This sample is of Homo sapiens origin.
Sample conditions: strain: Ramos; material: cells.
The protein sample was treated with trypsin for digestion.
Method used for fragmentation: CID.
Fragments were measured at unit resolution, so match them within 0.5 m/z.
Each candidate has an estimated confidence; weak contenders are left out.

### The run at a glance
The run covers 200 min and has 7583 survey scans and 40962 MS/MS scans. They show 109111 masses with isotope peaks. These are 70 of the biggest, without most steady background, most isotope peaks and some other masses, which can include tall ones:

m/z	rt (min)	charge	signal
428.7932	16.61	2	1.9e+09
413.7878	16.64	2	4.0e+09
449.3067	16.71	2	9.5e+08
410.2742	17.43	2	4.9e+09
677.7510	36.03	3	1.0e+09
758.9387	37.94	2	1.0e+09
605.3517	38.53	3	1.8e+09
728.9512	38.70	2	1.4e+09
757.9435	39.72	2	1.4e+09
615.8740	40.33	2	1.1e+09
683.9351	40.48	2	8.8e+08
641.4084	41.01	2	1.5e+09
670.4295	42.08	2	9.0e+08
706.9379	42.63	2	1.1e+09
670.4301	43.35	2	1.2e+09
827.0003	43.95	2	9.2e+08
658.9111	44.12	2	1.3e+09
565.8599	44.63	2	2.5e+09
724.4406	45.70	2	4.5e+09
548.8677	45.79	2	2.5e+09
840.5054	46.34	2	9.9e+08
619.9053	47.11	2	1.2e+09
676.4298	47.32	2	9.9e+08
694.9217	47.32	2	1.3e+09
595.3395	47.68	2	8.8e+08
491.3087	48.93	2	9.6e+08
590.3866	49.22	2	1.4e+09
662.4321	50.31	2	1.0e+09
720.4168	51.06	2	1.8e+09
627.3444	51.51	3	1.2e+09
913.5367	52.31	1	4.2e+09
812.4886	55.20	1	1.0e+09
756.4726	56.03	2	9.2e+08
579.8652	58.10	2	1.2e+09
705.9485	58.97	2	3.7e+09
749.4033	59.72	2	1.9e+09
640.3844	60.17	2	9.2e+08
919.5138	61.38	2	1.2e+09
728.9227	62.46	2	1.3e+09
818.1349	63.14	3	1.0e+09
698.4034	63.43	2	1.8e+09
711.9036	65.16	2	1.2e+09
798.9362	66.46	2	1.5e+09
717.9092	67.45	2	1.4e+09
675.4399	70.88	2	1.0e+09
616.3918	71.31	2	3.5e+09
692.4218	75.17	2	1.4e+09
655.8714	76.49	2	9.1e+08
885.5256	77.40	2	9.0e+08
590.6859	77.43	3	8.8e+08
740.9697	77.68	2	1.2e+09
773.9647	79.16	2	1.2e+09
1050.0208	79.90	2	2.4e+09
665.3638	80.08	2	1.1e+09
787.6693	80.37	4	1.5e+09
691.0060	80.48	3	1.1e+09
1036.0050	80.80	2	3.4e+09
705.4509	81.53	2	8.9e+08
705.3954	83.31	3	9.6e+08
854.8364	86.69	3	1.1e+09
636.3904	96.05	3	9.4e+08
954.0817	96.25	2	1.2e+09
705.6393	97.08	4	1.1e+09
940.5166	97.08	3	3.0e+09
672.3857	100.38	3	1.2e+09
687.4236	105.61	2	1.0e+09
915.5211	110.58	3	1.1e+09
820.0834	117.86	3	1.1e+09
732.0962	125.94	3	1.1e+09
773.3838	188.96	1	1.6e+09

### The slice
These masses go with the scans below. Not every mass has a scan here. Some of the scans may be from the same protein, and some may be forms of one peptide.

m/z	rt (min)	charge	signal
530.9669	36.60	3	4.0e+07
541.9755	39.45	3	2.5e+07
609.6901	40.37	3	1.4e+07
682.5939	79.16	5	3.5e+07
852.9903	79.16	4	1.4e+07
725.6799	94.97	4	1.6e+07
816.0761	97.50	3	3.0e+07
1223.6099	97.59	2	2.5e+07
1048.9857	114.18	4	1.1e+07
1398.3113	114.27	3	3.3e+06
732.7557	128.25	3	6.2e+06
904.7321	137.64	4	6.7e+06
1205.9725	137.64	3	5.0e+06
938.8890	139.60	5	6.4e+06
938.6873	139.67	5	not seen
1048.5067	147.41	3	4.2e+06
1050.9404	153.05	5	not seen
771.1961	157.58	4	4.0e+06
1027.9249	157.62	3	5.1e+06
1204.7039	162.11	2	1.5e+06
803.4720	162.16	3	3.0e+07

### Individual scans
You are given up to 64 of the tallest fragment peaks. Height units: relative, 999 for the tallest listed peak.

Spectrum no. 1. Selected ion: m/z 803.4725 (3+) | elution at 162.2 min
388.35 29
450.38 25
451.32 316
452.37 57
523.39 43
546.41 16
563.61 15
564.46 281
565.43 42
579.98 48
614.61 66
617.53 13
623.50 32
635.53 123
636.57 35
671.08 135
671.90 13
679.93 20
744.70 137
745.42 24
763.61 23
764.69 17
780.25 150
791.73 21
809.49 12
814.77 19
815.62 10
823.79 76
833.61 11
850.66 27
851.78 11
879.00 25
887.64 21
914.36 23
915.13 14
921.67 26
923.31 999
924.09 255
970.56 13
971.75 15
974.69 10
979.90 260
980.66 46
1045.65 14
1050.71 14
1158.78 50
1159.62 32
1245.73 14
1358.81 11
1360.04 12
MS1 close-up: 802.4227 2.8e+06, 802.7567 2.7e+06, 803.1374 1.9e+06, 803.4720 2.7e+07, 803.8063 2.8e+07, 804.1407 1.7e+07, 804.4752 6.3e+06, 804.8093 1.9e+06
Peak annotations: y(1) +K[TMTpro] (451.32); y(2) +L (564.46); y(3) +A (635.53); y(4) +Q (763.61); y(5) +S (850.66); y(6) +A (921.67); y(7) +E (1050.71); b(7) (1045.65); b(7)(2+) (523.39); b(8) +L (1158.78); b(8)(2+) (579.98); b(9)(2+) +S (623.50); b(10)(2+) +L (679.93); b(11)(2+) +E (744.70); b(12)(2+) +A (780.25); b(13)(2+) +S (823.79); b(14)(2+) +Q (887.64); b(15)(2+) +A (923.31); b(16)(2+) +L (979.90); b(9)-H2O(2+) (614.61); b(10)-H2O(2+) (671.08); y(1)+i (452.37); y(2)+i (565.43); y(3)+i (636.57); y(5)+i (851.78); b(8)+i (1159.62)
Ranked matches:
1. [TMTpro]-LEGQLEALSLEASQALK[TMTpro]: 0.99
Protein: Golgin subfamily A member 3 (GOLGA3, Q08378)

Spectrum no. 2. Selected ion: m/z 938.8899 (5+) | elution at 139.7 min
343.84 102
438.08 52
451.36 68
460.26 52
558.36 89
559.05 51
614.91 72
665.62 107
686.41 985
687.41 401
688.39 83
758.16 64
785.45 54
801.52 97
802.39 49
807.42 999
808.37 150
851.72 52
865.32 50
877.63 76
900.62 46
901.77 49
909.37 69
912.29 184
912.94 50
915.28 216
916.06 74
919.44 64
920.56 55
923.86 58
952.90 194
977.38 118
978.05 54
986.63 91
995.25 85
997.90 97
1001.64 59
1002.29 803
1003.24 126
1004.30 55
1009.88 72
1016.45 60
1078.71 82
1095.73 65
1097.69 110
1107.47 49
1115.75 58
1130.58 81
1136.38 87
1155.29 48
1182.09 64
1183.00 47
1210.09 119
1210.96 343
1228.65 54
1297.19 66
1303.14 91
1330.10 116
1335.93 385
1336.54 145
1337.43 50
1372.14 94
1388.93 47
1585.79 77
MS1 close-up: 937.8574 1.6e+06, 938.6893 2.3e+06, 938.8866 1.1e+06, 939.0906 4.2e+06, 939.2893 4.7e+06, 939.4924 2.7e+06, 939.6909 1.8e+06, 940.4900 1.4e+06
Peak annotations: y(4) (460.26); y(6) +PE (686.41); y(6)(2+) (343.84); y(7) +V (785.45); y(8) +D (900.62); y(10) +DD (1130.58); y(20)(2+) (1136.38); b(8) (1115.75); b(9) +L (1228.65); b(10) +T (1330.10); b(10)(2+) (665.62); b(17)(2+) (1210.09); b(8)-H2O (1097.69); b(3)-H2O or b(8)(2+) (558.36); b(20)(2+) or y(34)(3+) (1372.14); y(6)+i (687.41)
Ranked matches:
1. [TMTpro]-SLAANLQLLTQGQSEQK[TMTpro]PLILTEDDDEDDDVPEGVER at M+1: 0.90
Protein: Tubulin-specific chaperone D (TBCD, Q9BTW9)

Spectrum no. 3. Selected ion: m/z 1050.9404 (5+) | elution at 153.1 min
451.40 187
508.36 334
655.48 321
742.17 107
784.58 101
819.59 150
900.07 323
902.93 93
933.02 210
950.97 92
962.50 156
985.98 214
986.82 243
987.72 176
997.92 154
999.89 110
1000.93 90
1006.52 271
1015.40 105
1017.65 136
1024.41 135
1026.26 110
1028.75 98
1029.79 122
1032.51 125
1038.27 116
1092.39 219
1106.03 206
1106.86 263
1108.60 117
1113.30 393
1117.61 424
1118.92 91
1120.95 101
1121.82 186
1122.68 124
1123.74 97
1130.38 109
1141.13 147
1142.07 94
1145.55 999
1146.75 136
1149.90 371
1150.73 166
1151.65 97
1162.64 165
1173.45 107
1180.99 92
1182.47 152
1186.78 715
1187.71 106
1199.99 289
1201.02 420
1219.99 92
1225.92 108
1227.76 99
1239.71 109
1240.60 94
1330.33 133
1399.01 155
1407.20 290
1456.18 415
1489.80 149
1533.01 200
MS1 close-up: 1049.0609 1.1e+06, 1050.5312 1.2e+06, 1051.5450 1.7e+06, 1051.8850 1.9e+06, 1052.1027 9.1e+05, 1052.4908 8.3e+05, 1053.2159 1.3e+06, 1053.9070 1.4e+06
Peak annotations: y(1) +K[TMTpro] (451.40); y(2) +G (508.36); y(3) +F (655.48); y(4) +E (784.58); y(6) +FT (1032.51); y(17)(2+) (1117.61); y(19)(2+) +YG (1227.76); b(6) (1006.52); b(11)(2+) (933.02); b(14)(2+) +ETF (1121.82); b(16)(2+) +GV (1199.99); b(20)(2+) (1399.01); b(31)(3+) (1330.33); b(34)(3+) +DDF (1456.18)
Ranked matches:
1. [TMTpro]-LQEESDLELAK[TMTpro]ETFGVNNAVYGIDAMNPSSRDDFTEFGK[TMTpro] at M+1: 0.85
Protein: Eukaryotic translation initiation factor 3 subunit J (EIF3J, O75822)

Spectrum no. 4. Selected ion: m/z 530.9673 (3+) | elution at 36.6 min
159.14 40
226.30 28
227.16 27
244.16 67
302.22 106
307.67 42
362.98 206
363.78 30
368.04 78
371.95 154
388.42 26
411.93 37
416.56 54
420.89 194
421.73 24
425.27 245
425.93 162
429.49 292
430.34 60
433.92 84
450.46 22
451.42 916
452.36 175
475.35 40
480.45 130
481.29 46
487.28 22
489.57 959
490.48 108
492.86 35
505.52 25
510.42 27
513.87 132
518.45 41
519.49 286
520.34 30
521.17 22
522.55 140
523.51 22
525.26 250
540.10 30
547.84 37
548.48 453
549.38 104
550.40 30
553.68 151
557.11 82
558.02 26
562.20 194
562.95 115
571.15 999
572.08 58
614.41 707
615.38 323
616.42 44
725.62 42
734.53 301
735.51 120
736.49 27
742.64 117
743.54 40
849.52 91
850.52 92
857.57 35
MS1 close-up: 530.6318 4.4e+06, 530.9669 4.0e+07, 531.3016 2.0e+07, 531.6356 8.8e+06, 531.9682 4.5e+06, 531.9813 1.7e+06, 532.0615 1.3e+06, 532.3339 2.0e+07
Peak annotations: y(1) +K[TMTpro] (451.42); y(1)(2+) (226.30); y(2) +Y (614.41); y(3) +Q (742.64); y(3)(2+) (371.95); y(4) +D (857.57); y(4)(2+) (429.49); y(5)(2+) +W (522.55); b(2) +DK[TMTpro] (548.48); b(3) +W (734.53); b(4) +D (849.52); b(4)(2+) (425.27); b(5)(2+) +Q (489.57); b(6)(2+) +Y (571.15); b(5)-H2O(2+) (480.45); p-H2O(3+) (525.26); immonium W (159.14); y(1)+i (452.36); b(2)+i (549.38); y(2)+i (615.38); b(3)+i (735.51); y(3)+i (743.54)
Ranked matches:
1. DK[TMTpro]WDQYK[TMTpro]: 0.95
Protein: Calcium homeostasis endoplasmic reticulum protein (CHERP, Q8IWX8)

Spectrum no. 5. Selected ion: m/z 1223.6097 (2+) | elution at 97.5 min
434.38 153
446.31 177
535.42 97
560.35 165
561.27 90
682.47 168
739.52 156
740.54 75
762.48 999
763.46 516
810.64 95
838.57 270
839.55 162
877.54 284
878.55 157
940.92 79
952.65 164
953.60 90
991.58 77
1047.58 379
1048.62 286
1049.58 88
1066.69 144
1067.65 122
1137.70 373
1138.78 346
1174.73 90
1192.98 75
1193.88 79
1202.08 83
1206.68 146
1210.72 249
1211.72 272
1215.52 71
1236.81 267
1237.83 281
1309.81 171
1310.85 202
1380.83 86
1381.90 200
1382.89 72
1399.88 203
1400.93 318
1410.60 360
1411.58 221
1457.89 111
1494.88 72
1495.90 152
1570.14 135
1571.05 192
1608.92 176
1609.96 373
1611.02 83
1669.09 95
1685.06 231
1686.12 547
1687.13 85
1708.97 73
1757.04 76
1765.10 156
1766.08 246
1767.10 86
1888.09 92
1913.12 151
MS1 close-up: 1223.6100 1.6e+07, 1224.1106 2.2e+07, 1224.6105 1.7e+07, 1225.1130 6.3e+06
Peak annotations: y(4) (446.31); y(5) +N (560.35); y(7) +AM (762.48); y(8) +D (877.54); y(10) +GI (1047.58); y(11) +Y (1210.72); y(12) +V (1309.81); y(13) +A (1380.83); y(14) +N (1494.88); y(15) +N (1608.92); y(17) +GV (1765.10); b(1) +[TMTpro]-E (434.38); b(2) +T (535.42); b(3) +F (682.47); b(4) +G (739.52); b(5) +V (838.57); b(6) +N (952.65); b(7) +N (1066.69); b(8) +A (1137.70); b(9) +V (1236.81); b(10) +Y (1399.88); b(13) +GID (1685.06); b(10)-H2O (1381.90); a(5) (810.64); p-NH3(2+) (1215.52); b(4)+i (740.54); y(7)+i (763.46); b(5)+i (839.55); y(8)+i (878.55); b(6)+i (953.60); b(7)+i (1067.65)
Ranked matches:
1. [TMTpro]-ETFGVNNAVYGIDAMNPSSR: 0.99
Protein: Eukaryotic translation initiation factor 3 subunit J (EIF3J, O75822)

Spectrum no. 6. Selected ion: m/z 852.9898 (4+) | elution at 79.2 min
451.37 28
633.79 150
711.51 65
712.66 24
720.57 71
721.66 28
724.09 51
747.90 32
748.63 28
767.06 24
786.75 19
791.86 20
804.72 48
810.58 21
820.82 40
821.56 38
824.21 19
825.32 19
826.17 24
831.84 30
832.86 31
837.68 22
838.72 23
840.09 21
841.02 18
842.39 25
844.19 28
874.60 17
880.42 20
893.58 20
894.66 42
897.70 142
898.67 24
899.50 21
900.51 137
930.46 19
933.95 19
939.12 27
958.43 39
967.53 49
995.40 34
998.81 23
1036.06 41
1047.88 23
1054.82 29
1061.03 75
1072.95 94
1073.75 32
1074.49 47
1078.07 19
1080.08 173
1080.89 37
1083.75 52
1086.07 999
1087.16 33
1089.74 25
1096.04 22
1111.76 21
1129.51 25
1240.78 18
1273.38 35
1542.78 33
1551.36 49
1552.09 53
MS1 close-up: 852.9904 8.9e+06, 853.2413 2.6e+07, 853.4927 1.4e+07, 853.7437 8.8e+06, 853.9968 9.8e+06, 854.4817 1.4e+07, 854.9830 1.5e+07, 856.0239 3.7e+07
Peak annotations: y(6) (720.57); y(8)(2+) +IK[TMTpro] (633.79); y(10)(2+) +ND (747.90); y(18)(3+) (900.51); b(3) +YK[TMTpro]D (711.51); b(7) (1111.76); b(10)(2+) +ELK[TMTpro] (893.58); b(13)(2+) +END (1072.95); b(3)+i (712.66); y(6)+i (721.66)
Ranked matches:
1. YK[TMTpro]DGTELELK[TMTpro]ENDIK[TMTpro]PLTSFR: 0.99
Protein: Delta(14)-sterol reductase LBR (LBR, Q14739)

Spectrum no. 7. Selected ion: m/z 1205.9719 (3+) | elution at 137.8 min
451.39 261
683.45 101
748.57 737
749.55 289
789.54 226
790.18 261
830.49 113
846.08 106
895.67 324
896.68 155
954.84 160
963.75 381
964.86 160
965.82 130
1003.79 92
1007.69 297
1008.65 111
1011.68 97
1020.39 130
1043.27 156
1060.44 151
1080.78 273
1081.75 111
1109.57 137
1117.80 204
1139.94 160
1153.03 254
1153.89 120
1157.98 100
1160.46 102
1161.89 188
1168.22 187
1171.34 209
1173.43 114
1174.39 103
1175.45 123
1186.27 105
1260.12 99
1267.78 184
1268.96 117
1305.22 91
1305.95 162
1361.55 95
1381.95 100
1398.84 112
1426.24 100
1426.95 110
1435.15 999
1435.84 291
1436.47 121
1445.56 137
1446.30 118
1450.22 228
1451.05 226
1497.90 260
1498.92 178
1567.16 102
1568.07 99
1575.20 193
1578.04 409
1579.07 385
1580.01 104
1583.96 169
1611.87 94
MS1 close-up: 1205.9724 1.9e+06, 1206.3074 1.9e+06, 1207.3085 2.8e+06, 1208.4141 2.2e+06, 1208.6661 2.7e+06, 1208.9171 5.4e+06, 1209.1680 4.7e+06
Peak annotations: y(1) +K[TMTpro] (451.39); y(4) +PSI (748.57); y(5) +F (895.67); y(7) +GQ (1080.78); y(12) (1578.04); y(12)(2+) (789.54); y(13)(2+) +I (846.08); y(17)(2+) (1060.44); y(19)(2+) +MV (1175.45); y(21)(2+) +PY (1305.22); b(7) (1007.69); b(9) +PY (1267.78); b(10) +M (1398.84); b(11) +V (1497.90); b(12) +N (1611.87); b(15)(2+) +GQE (963.75); b(16)(2+) +I (1020.39); b(19)(2+) +PAD (1161.89); b(23)(2+) (1361.55); b(24)(2+) +F (1435.15); y(4)+i (749.55); y(5)+i (896.68); b(7)+i (1008.65); y(7)+i (1081.75); b(11)+i (1498.92); y(12)+i (1579.07)
Ranked matches:
1. [TMTpro]-TVGTQDTPYMVNGQEIPADTLGQFPSIK[TMTpro]: 0.90
Protein: Golgin subfamily A member 3 (GOLGA3, Q08378)

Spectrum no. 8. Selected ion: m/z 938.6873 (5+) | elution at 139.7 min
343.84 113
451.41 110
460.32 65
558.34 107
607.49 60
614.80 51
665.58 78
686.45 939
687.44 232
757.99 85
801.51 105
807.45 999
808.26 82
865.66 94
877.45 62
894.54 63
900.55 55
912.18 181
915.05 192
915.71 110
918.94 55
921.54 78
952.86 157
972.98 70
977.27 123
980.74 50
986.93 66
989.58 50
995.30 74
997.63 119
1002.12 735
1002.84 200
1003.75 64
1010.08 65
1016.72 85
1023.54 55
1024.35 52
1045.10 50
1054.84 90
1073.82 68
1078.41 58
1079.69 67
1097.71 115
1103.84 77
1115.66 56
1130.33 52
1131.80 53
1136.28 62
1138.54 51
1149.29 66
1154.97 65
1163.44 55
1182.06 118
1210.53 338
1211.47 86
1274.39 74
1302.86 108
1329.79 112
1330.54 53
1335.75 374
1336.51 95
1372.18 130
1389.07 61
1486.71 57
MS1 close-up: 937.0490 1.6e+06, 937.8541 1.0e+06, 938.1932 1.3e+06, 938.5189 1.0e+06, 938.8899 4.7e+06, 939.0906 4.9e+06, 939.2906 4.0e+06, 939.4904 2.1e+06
Peak annotations: y(4) (460.32); y(6) +PE (686.45); y(6)(2+) (343.84); y(8) +DV (900.55); y(20)(2+) (1136.28); y(24)(3+) (1016.72); b(7) (1002.84); b(8) +L (1115.66); b(10) +LT (1329.79); b(12)(2+) +QG (757.99); b(14)(2+) +QS (865.66); b(17)(2+) +EQK[TMTpro] (1210.53); y(9)-H2O (997.63); b(8)-H2O (1097.71); b(3)-H2O or b(8)(2+) (558.34); b(20)(2+) or y(34)(3+) (1372.18); y(6)+i (687.44); b(7)+i (1003.75)
Ranked matches:
1. [TMTpro]-SLAANLQLLTQGQSEQK[TMTpro]PLILTEDDDEDDDVPEGVER: 0.90
Protein: Tubulin-specific chaperone D (TBCD, Q9BTW9)

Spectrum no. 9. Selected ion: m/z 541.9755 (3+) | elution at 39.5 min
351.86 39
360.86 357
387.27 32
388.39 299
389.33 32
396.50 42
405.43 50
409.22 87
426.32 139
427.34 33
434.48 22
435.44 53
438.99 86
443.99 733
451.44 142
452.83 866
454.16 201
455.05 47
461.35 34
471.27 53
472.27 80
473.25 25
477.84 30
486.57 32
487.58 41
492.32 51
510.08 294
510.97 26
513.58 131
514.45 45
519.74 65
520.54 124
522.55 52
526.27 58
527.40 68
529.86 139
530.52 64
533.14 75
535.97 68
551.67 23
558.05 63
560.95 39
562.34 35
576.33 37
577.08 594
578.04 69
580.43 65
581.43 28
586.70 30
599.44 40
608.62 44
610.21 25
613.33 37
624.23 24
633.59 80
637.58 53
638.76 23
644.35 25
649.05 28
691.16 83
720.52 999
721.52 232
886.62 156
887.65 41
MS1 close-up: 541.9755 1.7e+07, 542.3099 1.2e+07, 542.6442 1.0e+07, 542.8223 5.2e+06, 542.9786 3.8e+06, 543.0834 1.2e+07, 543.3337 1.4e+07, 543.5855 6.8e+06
Peak annotations: y(3) +SFR (409.22); y(4) +T (510.08); y(6) +PL (720.52); y(6)(2+) (360.86); y(7)(2+) +K[TMTpro] (577.08); y(8)(2+) +I (633.59); y(9)(2+) +D (691.16); b(4) (472.27); b(5)(2+) +K[TMTpro] (452.83); b(4)-H2O (454.16); b(5)-H2O (886.62); b(5)-H2O(2+) (443.99); b(4)-H2O+i (455.05); b(4)+i (473.25); y(4)+i (510.97); y(6)+i (721.52); b(5)-H2O+i (887.65)
Ranked matches:
1. ENDIK[TMTpro]PLTSFR: 0.99
Protein: Delta(14)-sterol reductase LBR (LBR, Q14739)

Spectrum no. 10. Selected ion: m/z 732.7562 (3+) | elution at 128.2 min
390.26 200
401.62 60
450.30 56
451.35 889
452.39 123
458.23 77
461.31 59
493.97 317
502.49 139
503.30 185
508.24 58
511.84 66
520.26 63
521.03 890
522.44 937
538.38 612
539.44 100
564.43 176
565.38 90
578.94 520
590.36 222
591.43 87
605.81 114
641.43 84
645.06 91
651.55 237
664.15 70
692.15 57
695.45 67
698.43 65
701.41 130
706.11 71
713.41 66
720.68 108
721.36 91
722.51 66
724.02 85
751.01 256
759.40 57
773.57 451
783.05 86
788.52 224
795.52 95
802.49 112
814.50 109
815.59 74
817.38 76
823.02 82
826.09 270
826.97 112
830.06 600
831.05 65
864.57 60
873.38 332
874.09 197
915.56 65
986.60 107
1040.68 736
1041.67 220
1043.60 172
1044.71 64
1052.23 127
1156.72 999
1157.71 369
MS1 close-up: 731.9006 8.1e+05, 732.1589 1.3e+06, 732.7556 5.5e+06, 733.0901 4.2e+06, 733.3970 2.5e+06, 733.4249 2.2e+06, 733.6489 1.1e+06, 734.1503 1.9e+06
Peak annotations: y(1) +K[TMTpro] (451.35); y(2) +S (538.38); y(3) +L (651.55); y(4) +Y (814.50); y(6) +PE (1040.68); y(6)(2+) (521.03); y(8)(2+) +GL (605.81); y(9)(2+) +A (641.43); b(2) +[TMTpro]-GV (461.31); b(5) +PED (802.49); b(6) +L (915.56); b(7) +A (986.60); b(7)(2+) (493.97); b(8) +G (1043.60); b(8)(2+) (522.44); b(9) +L (1156.72); b(9)(2+) (578.94); b(11)(2+) +PE (692.15); b(12)(2+) +Y (773.57); b(13)(2+) +L (830.06); b(14)(2+) +S (873.38); b(14)-H2O(2+) (864.57); y(1)+i (452.39); y(2)+i (539.44); y(4)+i (815.59); y(6)+i (1041.67); b(8)+i (1044.71); b(9)+i (1157.71)
Ranked matches:
1. [TMTpro]-GVPEDLAGLPEYLSK[TMTpro]: 0.99
Protein: Transient receptor potential cation channel subfamily V member 2 (TRPV2, Q9Y5S1)

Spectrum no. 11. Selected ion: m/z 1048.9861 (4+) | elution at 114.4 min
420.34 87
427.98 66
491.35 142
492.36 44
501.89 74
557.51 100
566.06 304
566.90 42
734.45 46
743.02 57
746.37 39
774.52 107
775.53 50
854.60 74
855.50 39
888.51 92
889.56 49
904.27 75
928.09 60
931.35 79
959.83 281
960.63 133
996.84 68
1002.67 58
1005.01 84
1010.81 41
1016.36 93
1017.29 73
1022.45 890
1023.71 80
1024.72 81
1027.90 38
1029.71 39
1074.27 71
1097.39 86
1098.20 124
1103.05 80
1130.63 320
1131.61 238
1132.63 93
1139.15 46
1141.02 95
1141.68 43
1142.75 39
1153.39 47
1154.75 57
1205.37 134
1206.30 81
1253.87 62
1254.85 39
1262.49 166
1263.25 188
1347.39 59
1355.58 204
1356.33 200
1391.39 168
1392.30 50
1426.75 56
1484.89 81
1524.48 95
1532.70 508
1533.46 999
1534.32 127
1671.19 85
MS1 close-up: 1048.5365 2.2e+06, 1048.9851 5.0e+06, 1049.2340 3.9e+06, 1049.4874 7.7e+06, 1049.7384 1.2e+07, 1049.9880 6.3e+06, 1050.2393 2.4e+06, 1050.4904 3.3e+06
Peak annotations: y(8) (854.60); y(8)(2+) (427.98); y(17)(2+) (959.83); y(19)(2+) +FE (1097.39); y(21)(2+) +SQ (1205.37); y(22)(2+) +N (1262.49); y(23)(2+) +W (1355.58); b(1) +[TMTpro]-D (420.34); b(2) +A (491.35); b(4) +PW (774.52); b(5) +N (888.51); b(6) +N (1002.67); b(7) +Q (1130.63); b(7)(2+) (566.06); b(11) (1484.89); b(2)+i (492.36); b(4)+i (775.53); y(8)+i (855.50); b(5)+i (889.56); b(7)+i (1131.61)
Ranked matches:
1. [TMTpro]-DAPWNNQPDAAWNSQFEGPWNSQHEQPPWGGGQR: 0.90
Protein: Calcium homeostasis endoplasmic reticulum protein (CHERP, Q8IWX8)

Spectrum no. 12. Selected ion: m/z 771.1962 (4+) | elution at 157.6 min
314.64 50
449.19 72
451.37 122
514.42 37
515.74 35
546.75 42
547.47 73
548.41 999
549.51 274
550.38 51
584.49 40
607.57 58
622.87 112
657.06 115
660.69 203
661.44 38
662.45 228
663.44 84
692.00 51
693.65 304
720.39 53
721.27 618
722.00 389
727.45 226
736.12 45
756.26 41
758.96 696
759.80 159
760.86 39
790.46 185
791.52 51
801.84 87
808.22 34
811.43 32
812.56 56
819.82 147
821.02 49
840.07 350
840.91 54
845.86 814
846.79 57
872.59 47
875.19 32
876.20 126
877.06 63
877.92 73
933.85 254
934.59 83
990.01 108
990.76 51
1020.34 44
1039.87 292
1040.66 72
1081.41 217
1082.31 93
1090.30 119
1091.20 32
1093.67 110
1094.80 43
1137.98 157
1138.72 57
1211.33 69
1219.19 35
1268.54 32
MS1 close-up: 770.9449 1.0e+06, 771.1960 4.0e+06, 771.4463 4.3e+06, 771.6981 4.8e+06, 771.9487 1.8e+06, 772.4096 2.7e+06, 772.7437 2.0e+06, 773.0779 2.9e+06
Peak annotations: y(1) +K[TMTpro] (451.37); y(2) +P (548.41); y(4) +QN (790.46); y(20)(3+) (840.07); b(6)(2+) (514.42); b(9)(2+) +ADV (657.06); b(10)(2+) +E (721.27); b(12)(2+) +PV (819.82); b(13)(2+) +L (876.20); b(14)(2+) +D (933.85); b(15)(2+) +L (990.01); b(16)(2+) +V (1039.87); b(17)(2+) +T (1090.30); b(2)-H2O (547.47); b(17)-H2O(2+) (1081.41); y(3) or b(3) (662.45); y(2)+i (549.51); y(4)+i (791.52)
Ranked matches:
1. [TMTpro]-LFPHEVADVEPVLDLVTIQNPK[TMTpro]: 0.99
Protein: Tubulin-specific chaperone D (TBCD, Q9BTW9)

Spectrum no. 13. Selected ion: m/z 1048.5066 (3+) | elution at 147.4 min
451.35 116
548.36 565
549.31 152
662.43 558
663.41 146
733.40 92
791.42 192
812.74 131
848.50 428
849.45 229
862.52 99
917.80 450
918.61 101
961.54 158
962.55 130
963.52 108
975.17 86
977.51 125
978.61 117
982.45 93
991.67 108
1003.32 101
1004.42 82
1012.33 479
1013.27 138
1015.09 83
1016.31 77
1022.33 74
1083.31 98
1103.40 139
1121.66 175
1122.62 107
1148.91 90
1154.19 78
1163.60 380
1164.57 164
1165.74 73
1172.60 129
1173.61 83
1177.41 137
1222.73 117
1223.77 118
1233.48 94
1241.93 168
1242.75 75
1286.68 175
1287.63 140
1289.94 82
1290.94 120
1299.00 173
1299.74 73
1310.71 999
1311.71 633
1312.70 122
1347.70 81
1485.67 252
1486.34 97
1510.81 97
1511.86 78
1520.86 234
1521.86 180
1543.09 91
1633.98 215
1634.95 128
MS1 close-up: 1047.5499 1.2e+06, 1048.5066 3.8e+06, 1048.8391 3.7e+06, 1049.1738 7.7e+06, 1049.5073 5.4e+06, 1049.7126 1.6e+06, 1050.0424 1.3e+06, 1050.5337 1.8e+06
Peak annotations: y(3) +YIR (451.35); y(4) +P (548.36); y(5) +N (662.43); y(6) +E (791.42); y(7) +G (848.50); y(8) +L (961.54); y(9) +C[Carbamidomethyl] (1121.66); y(10) +T (1222.73); y(12) +C[Carbamidomethyl]Q (1510.81); y(13)(2+) +L (812.74); y(15)(2+) +PI (917.80); b(3) +[TMTpro]-QNW (733.40); b(4) +E (862.52); b(5) +D (977.51); b(7) +AD (1163.60); b(8) +F (1310.71); b(10) +PI (1520.86); b(11) +L (1633.98); b(14)(2+) +C[Carbamidomethyl]QT (1012.33); b(16)(2+) +C[Carbamidomethyl]L (1148.91); b(17)(2+) +G (1177.41); b(18)(2+) +E (1241.93); b(19)(2+) or y(21)(2+) (1299.00); y(4)+i (549.31); y(5)+i (663.41); y(7)+i (849.45); y(9)+i (1122.62); b(7)+i (1164.57); b(8)+i (1311.71); y(12)+i (1511.86); b(10)+i (1521.86); b(11)+i (1634.95)
Ranked matches:
1. [TMTpro]-QNWEDADFPILC[Carbamidomethyl]QTC[Carbamidomethyl]LGENPYIR: 0.99
Protein: Pre-mRNA-splicing factor RBM22 (RBM22, Q9NW64)

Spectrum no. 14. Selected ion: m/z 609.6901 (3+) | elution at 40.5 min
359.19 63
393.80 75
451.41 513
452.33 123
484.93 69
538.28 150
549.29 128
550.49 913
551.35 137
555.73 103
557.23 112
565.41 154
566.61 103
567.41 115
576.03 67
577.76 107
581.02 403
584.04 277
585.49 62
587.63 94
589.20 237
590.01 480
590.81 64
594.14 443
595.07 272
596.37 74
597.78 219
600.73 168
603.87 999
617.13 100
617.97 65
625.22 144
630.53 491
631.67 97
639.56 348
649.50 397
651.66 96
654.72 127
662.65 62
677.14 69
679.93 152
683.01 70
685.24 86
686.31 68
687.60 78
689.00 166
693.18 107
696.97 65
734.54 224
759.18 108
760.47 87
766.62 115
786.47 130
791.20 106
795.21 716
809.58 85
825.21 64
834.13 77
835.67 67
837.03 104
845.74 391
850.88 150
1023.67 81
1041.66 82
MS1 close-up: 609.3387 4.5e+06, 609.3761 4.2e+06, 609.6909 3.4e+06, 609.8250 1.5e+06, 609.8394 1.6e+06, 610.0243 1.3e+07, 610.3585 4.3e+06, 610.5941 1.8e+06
Peak annotations: y(1) +K[TMTpro] (451.41); y(2) +V (550.49); y(3) +V (649.50); y(4) +H (786.47); y(9)(2+) (685.24); y(10)(2+) +Y (766.62); y(11)(2+) +G (795.21); y(12)(2+) +T (845.74); b(9) (1041.66); b(10)(2+) +H (590.01); b(11)(2+) +V (639.56); b(12)(2+) +V (689.00); b(10)-H2O(2+) (581.02); b(11)-H2O(2+) (630.53); b(12)-H2O(2+) (679.93); p-H2O(3+) (603.87); y(1)+i (452.33); y(2)+i (551.35)
Ranked matches:
1. HTGYVIELQHVVK[TMTpro]: 0.99
Protein: Glutamine--tRNA ligase (QARS1, P47897)

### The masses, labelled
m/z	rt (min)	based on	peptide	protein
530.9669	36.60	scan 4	DK[TMTpro]WDQYK[TMTpro]	CHERP
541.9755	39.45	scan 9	ENDIK[TMTpro]PLTSFR	LBR
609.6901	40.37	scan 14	HTGYVIELQHVVK[TMTpro]	QARS1
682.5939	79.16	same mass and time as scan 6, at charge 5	YK[TMTpro]DGTELELK[TMTpro]ENDIK[TMTpro]PLTSFR	LBR
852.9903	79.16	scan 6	YK[TMTpro]DGTELELK[TMTpro]ENDIK[TMTpro]PLTSFR	LBR
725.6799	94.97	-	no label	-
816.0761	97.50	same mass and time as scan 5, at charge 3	[TMTpro]-ETFGVNNAVYGIDAMNPSSR	EIF3J
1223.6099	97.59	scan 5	[TMTpro]-ETFGVNNAVYGIDAMNPSSR	EIF3J
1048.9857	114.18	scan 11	[TMTpro]-DAPWNNQPDAAWNSQFEGPWNSQHEQPPWGGGQR	CHERP
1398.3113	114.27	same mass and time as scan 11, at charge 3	[TMTpro]-DAPWNNQPDAAWNSQFEGPWNSQHEQPPWGGGQR	CHERP
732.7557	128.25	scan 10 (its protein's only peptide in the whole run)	[TMTpro]-GVPEDLAGLPEYLSK[TMTpro]	TRPV2 (rests on one peptide)
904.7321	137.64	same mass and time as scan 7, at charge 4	[TMTpro]-TVGTQDTPYMVNGQEIPADTLGQFPSIK[TMTpro]	GOLGA3
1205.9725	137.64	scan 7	[TMTpro]-TVGTQDTPYMVNGQEIPADTLGQFPSIK[TMTpro]	GOLGA3
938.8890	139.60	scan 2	[TMTpro]-SLAANLQLLTQGQSEQK[TMTpro]PLILTEDDDEDDDVPEGVER at M+1	TBCD
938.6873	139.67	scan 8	[TMTpro]-SLAANLQLLTQGQSEQK[TMTpro]PLILTEDDDEDDDVPEGVER	TBCD
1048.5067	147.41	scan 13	[TMTpro]-QNWEDADFPILC[Carbamidomethyl]QTC[Carbamidomethyl]LGENPYIR	RBM22
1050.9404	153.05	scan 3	[TMTpro]-LQEESDLELAK[TMTpro]ETFGVNNAVYGIDAMNPSSRDDFTEFGK[TMTpro] at M+1	EIF3J
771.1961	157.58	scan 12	[TMTpro]-LFPHEVADVEPVLDLVTIQNPK[TMTpro]	TBCD
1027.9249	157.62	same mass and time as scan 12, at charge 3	[TMTpro]-LFPHEVADVEPVLDLVTIQNPK[TMTpro]	TBCD
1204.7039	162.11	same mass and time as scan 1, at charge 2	[TMTpro]-LEGQLEALSLEASQALK[TMTpro]	GOLGA3
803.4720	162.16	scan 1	[TMTpro]-LEGQLEALSLEASQALK[TMTpro]	GOLGA3

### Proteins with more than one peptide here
- Scans 1 and 7: 2 peptides of Golgin subfamily A member 3 (GOLGA3, Q08378). These scans cover residues 335-362 and 417-433 of its 1498 residues.
- Scans 2, 8 and 12: 2 peptides of Tubulin-specific chaperone D (TBCD, Q9BTW9). These scans cover residues 121-142 and 324-360 of its 1192 residues.
- Scans 3 and 5: 2 peptides of Eukaryotic translation initiation factor 3 subunit J (EIF3J, O75822). These scans cover residues 123-161 of its 258 residues.
- Scans 4 and 11: 2 peptides of Calcium homeostasis endoplasmic reticulum protein (CHERP, Q8IWX8). These scans cover residues 477-510 and 878-884 of its 916 residues.
- Scans 6 and 9: 2 peptides of Delta(14)-sterol reductase LBR (LBR, Q14739). These scans cover residues 41-61 of its 615 residues.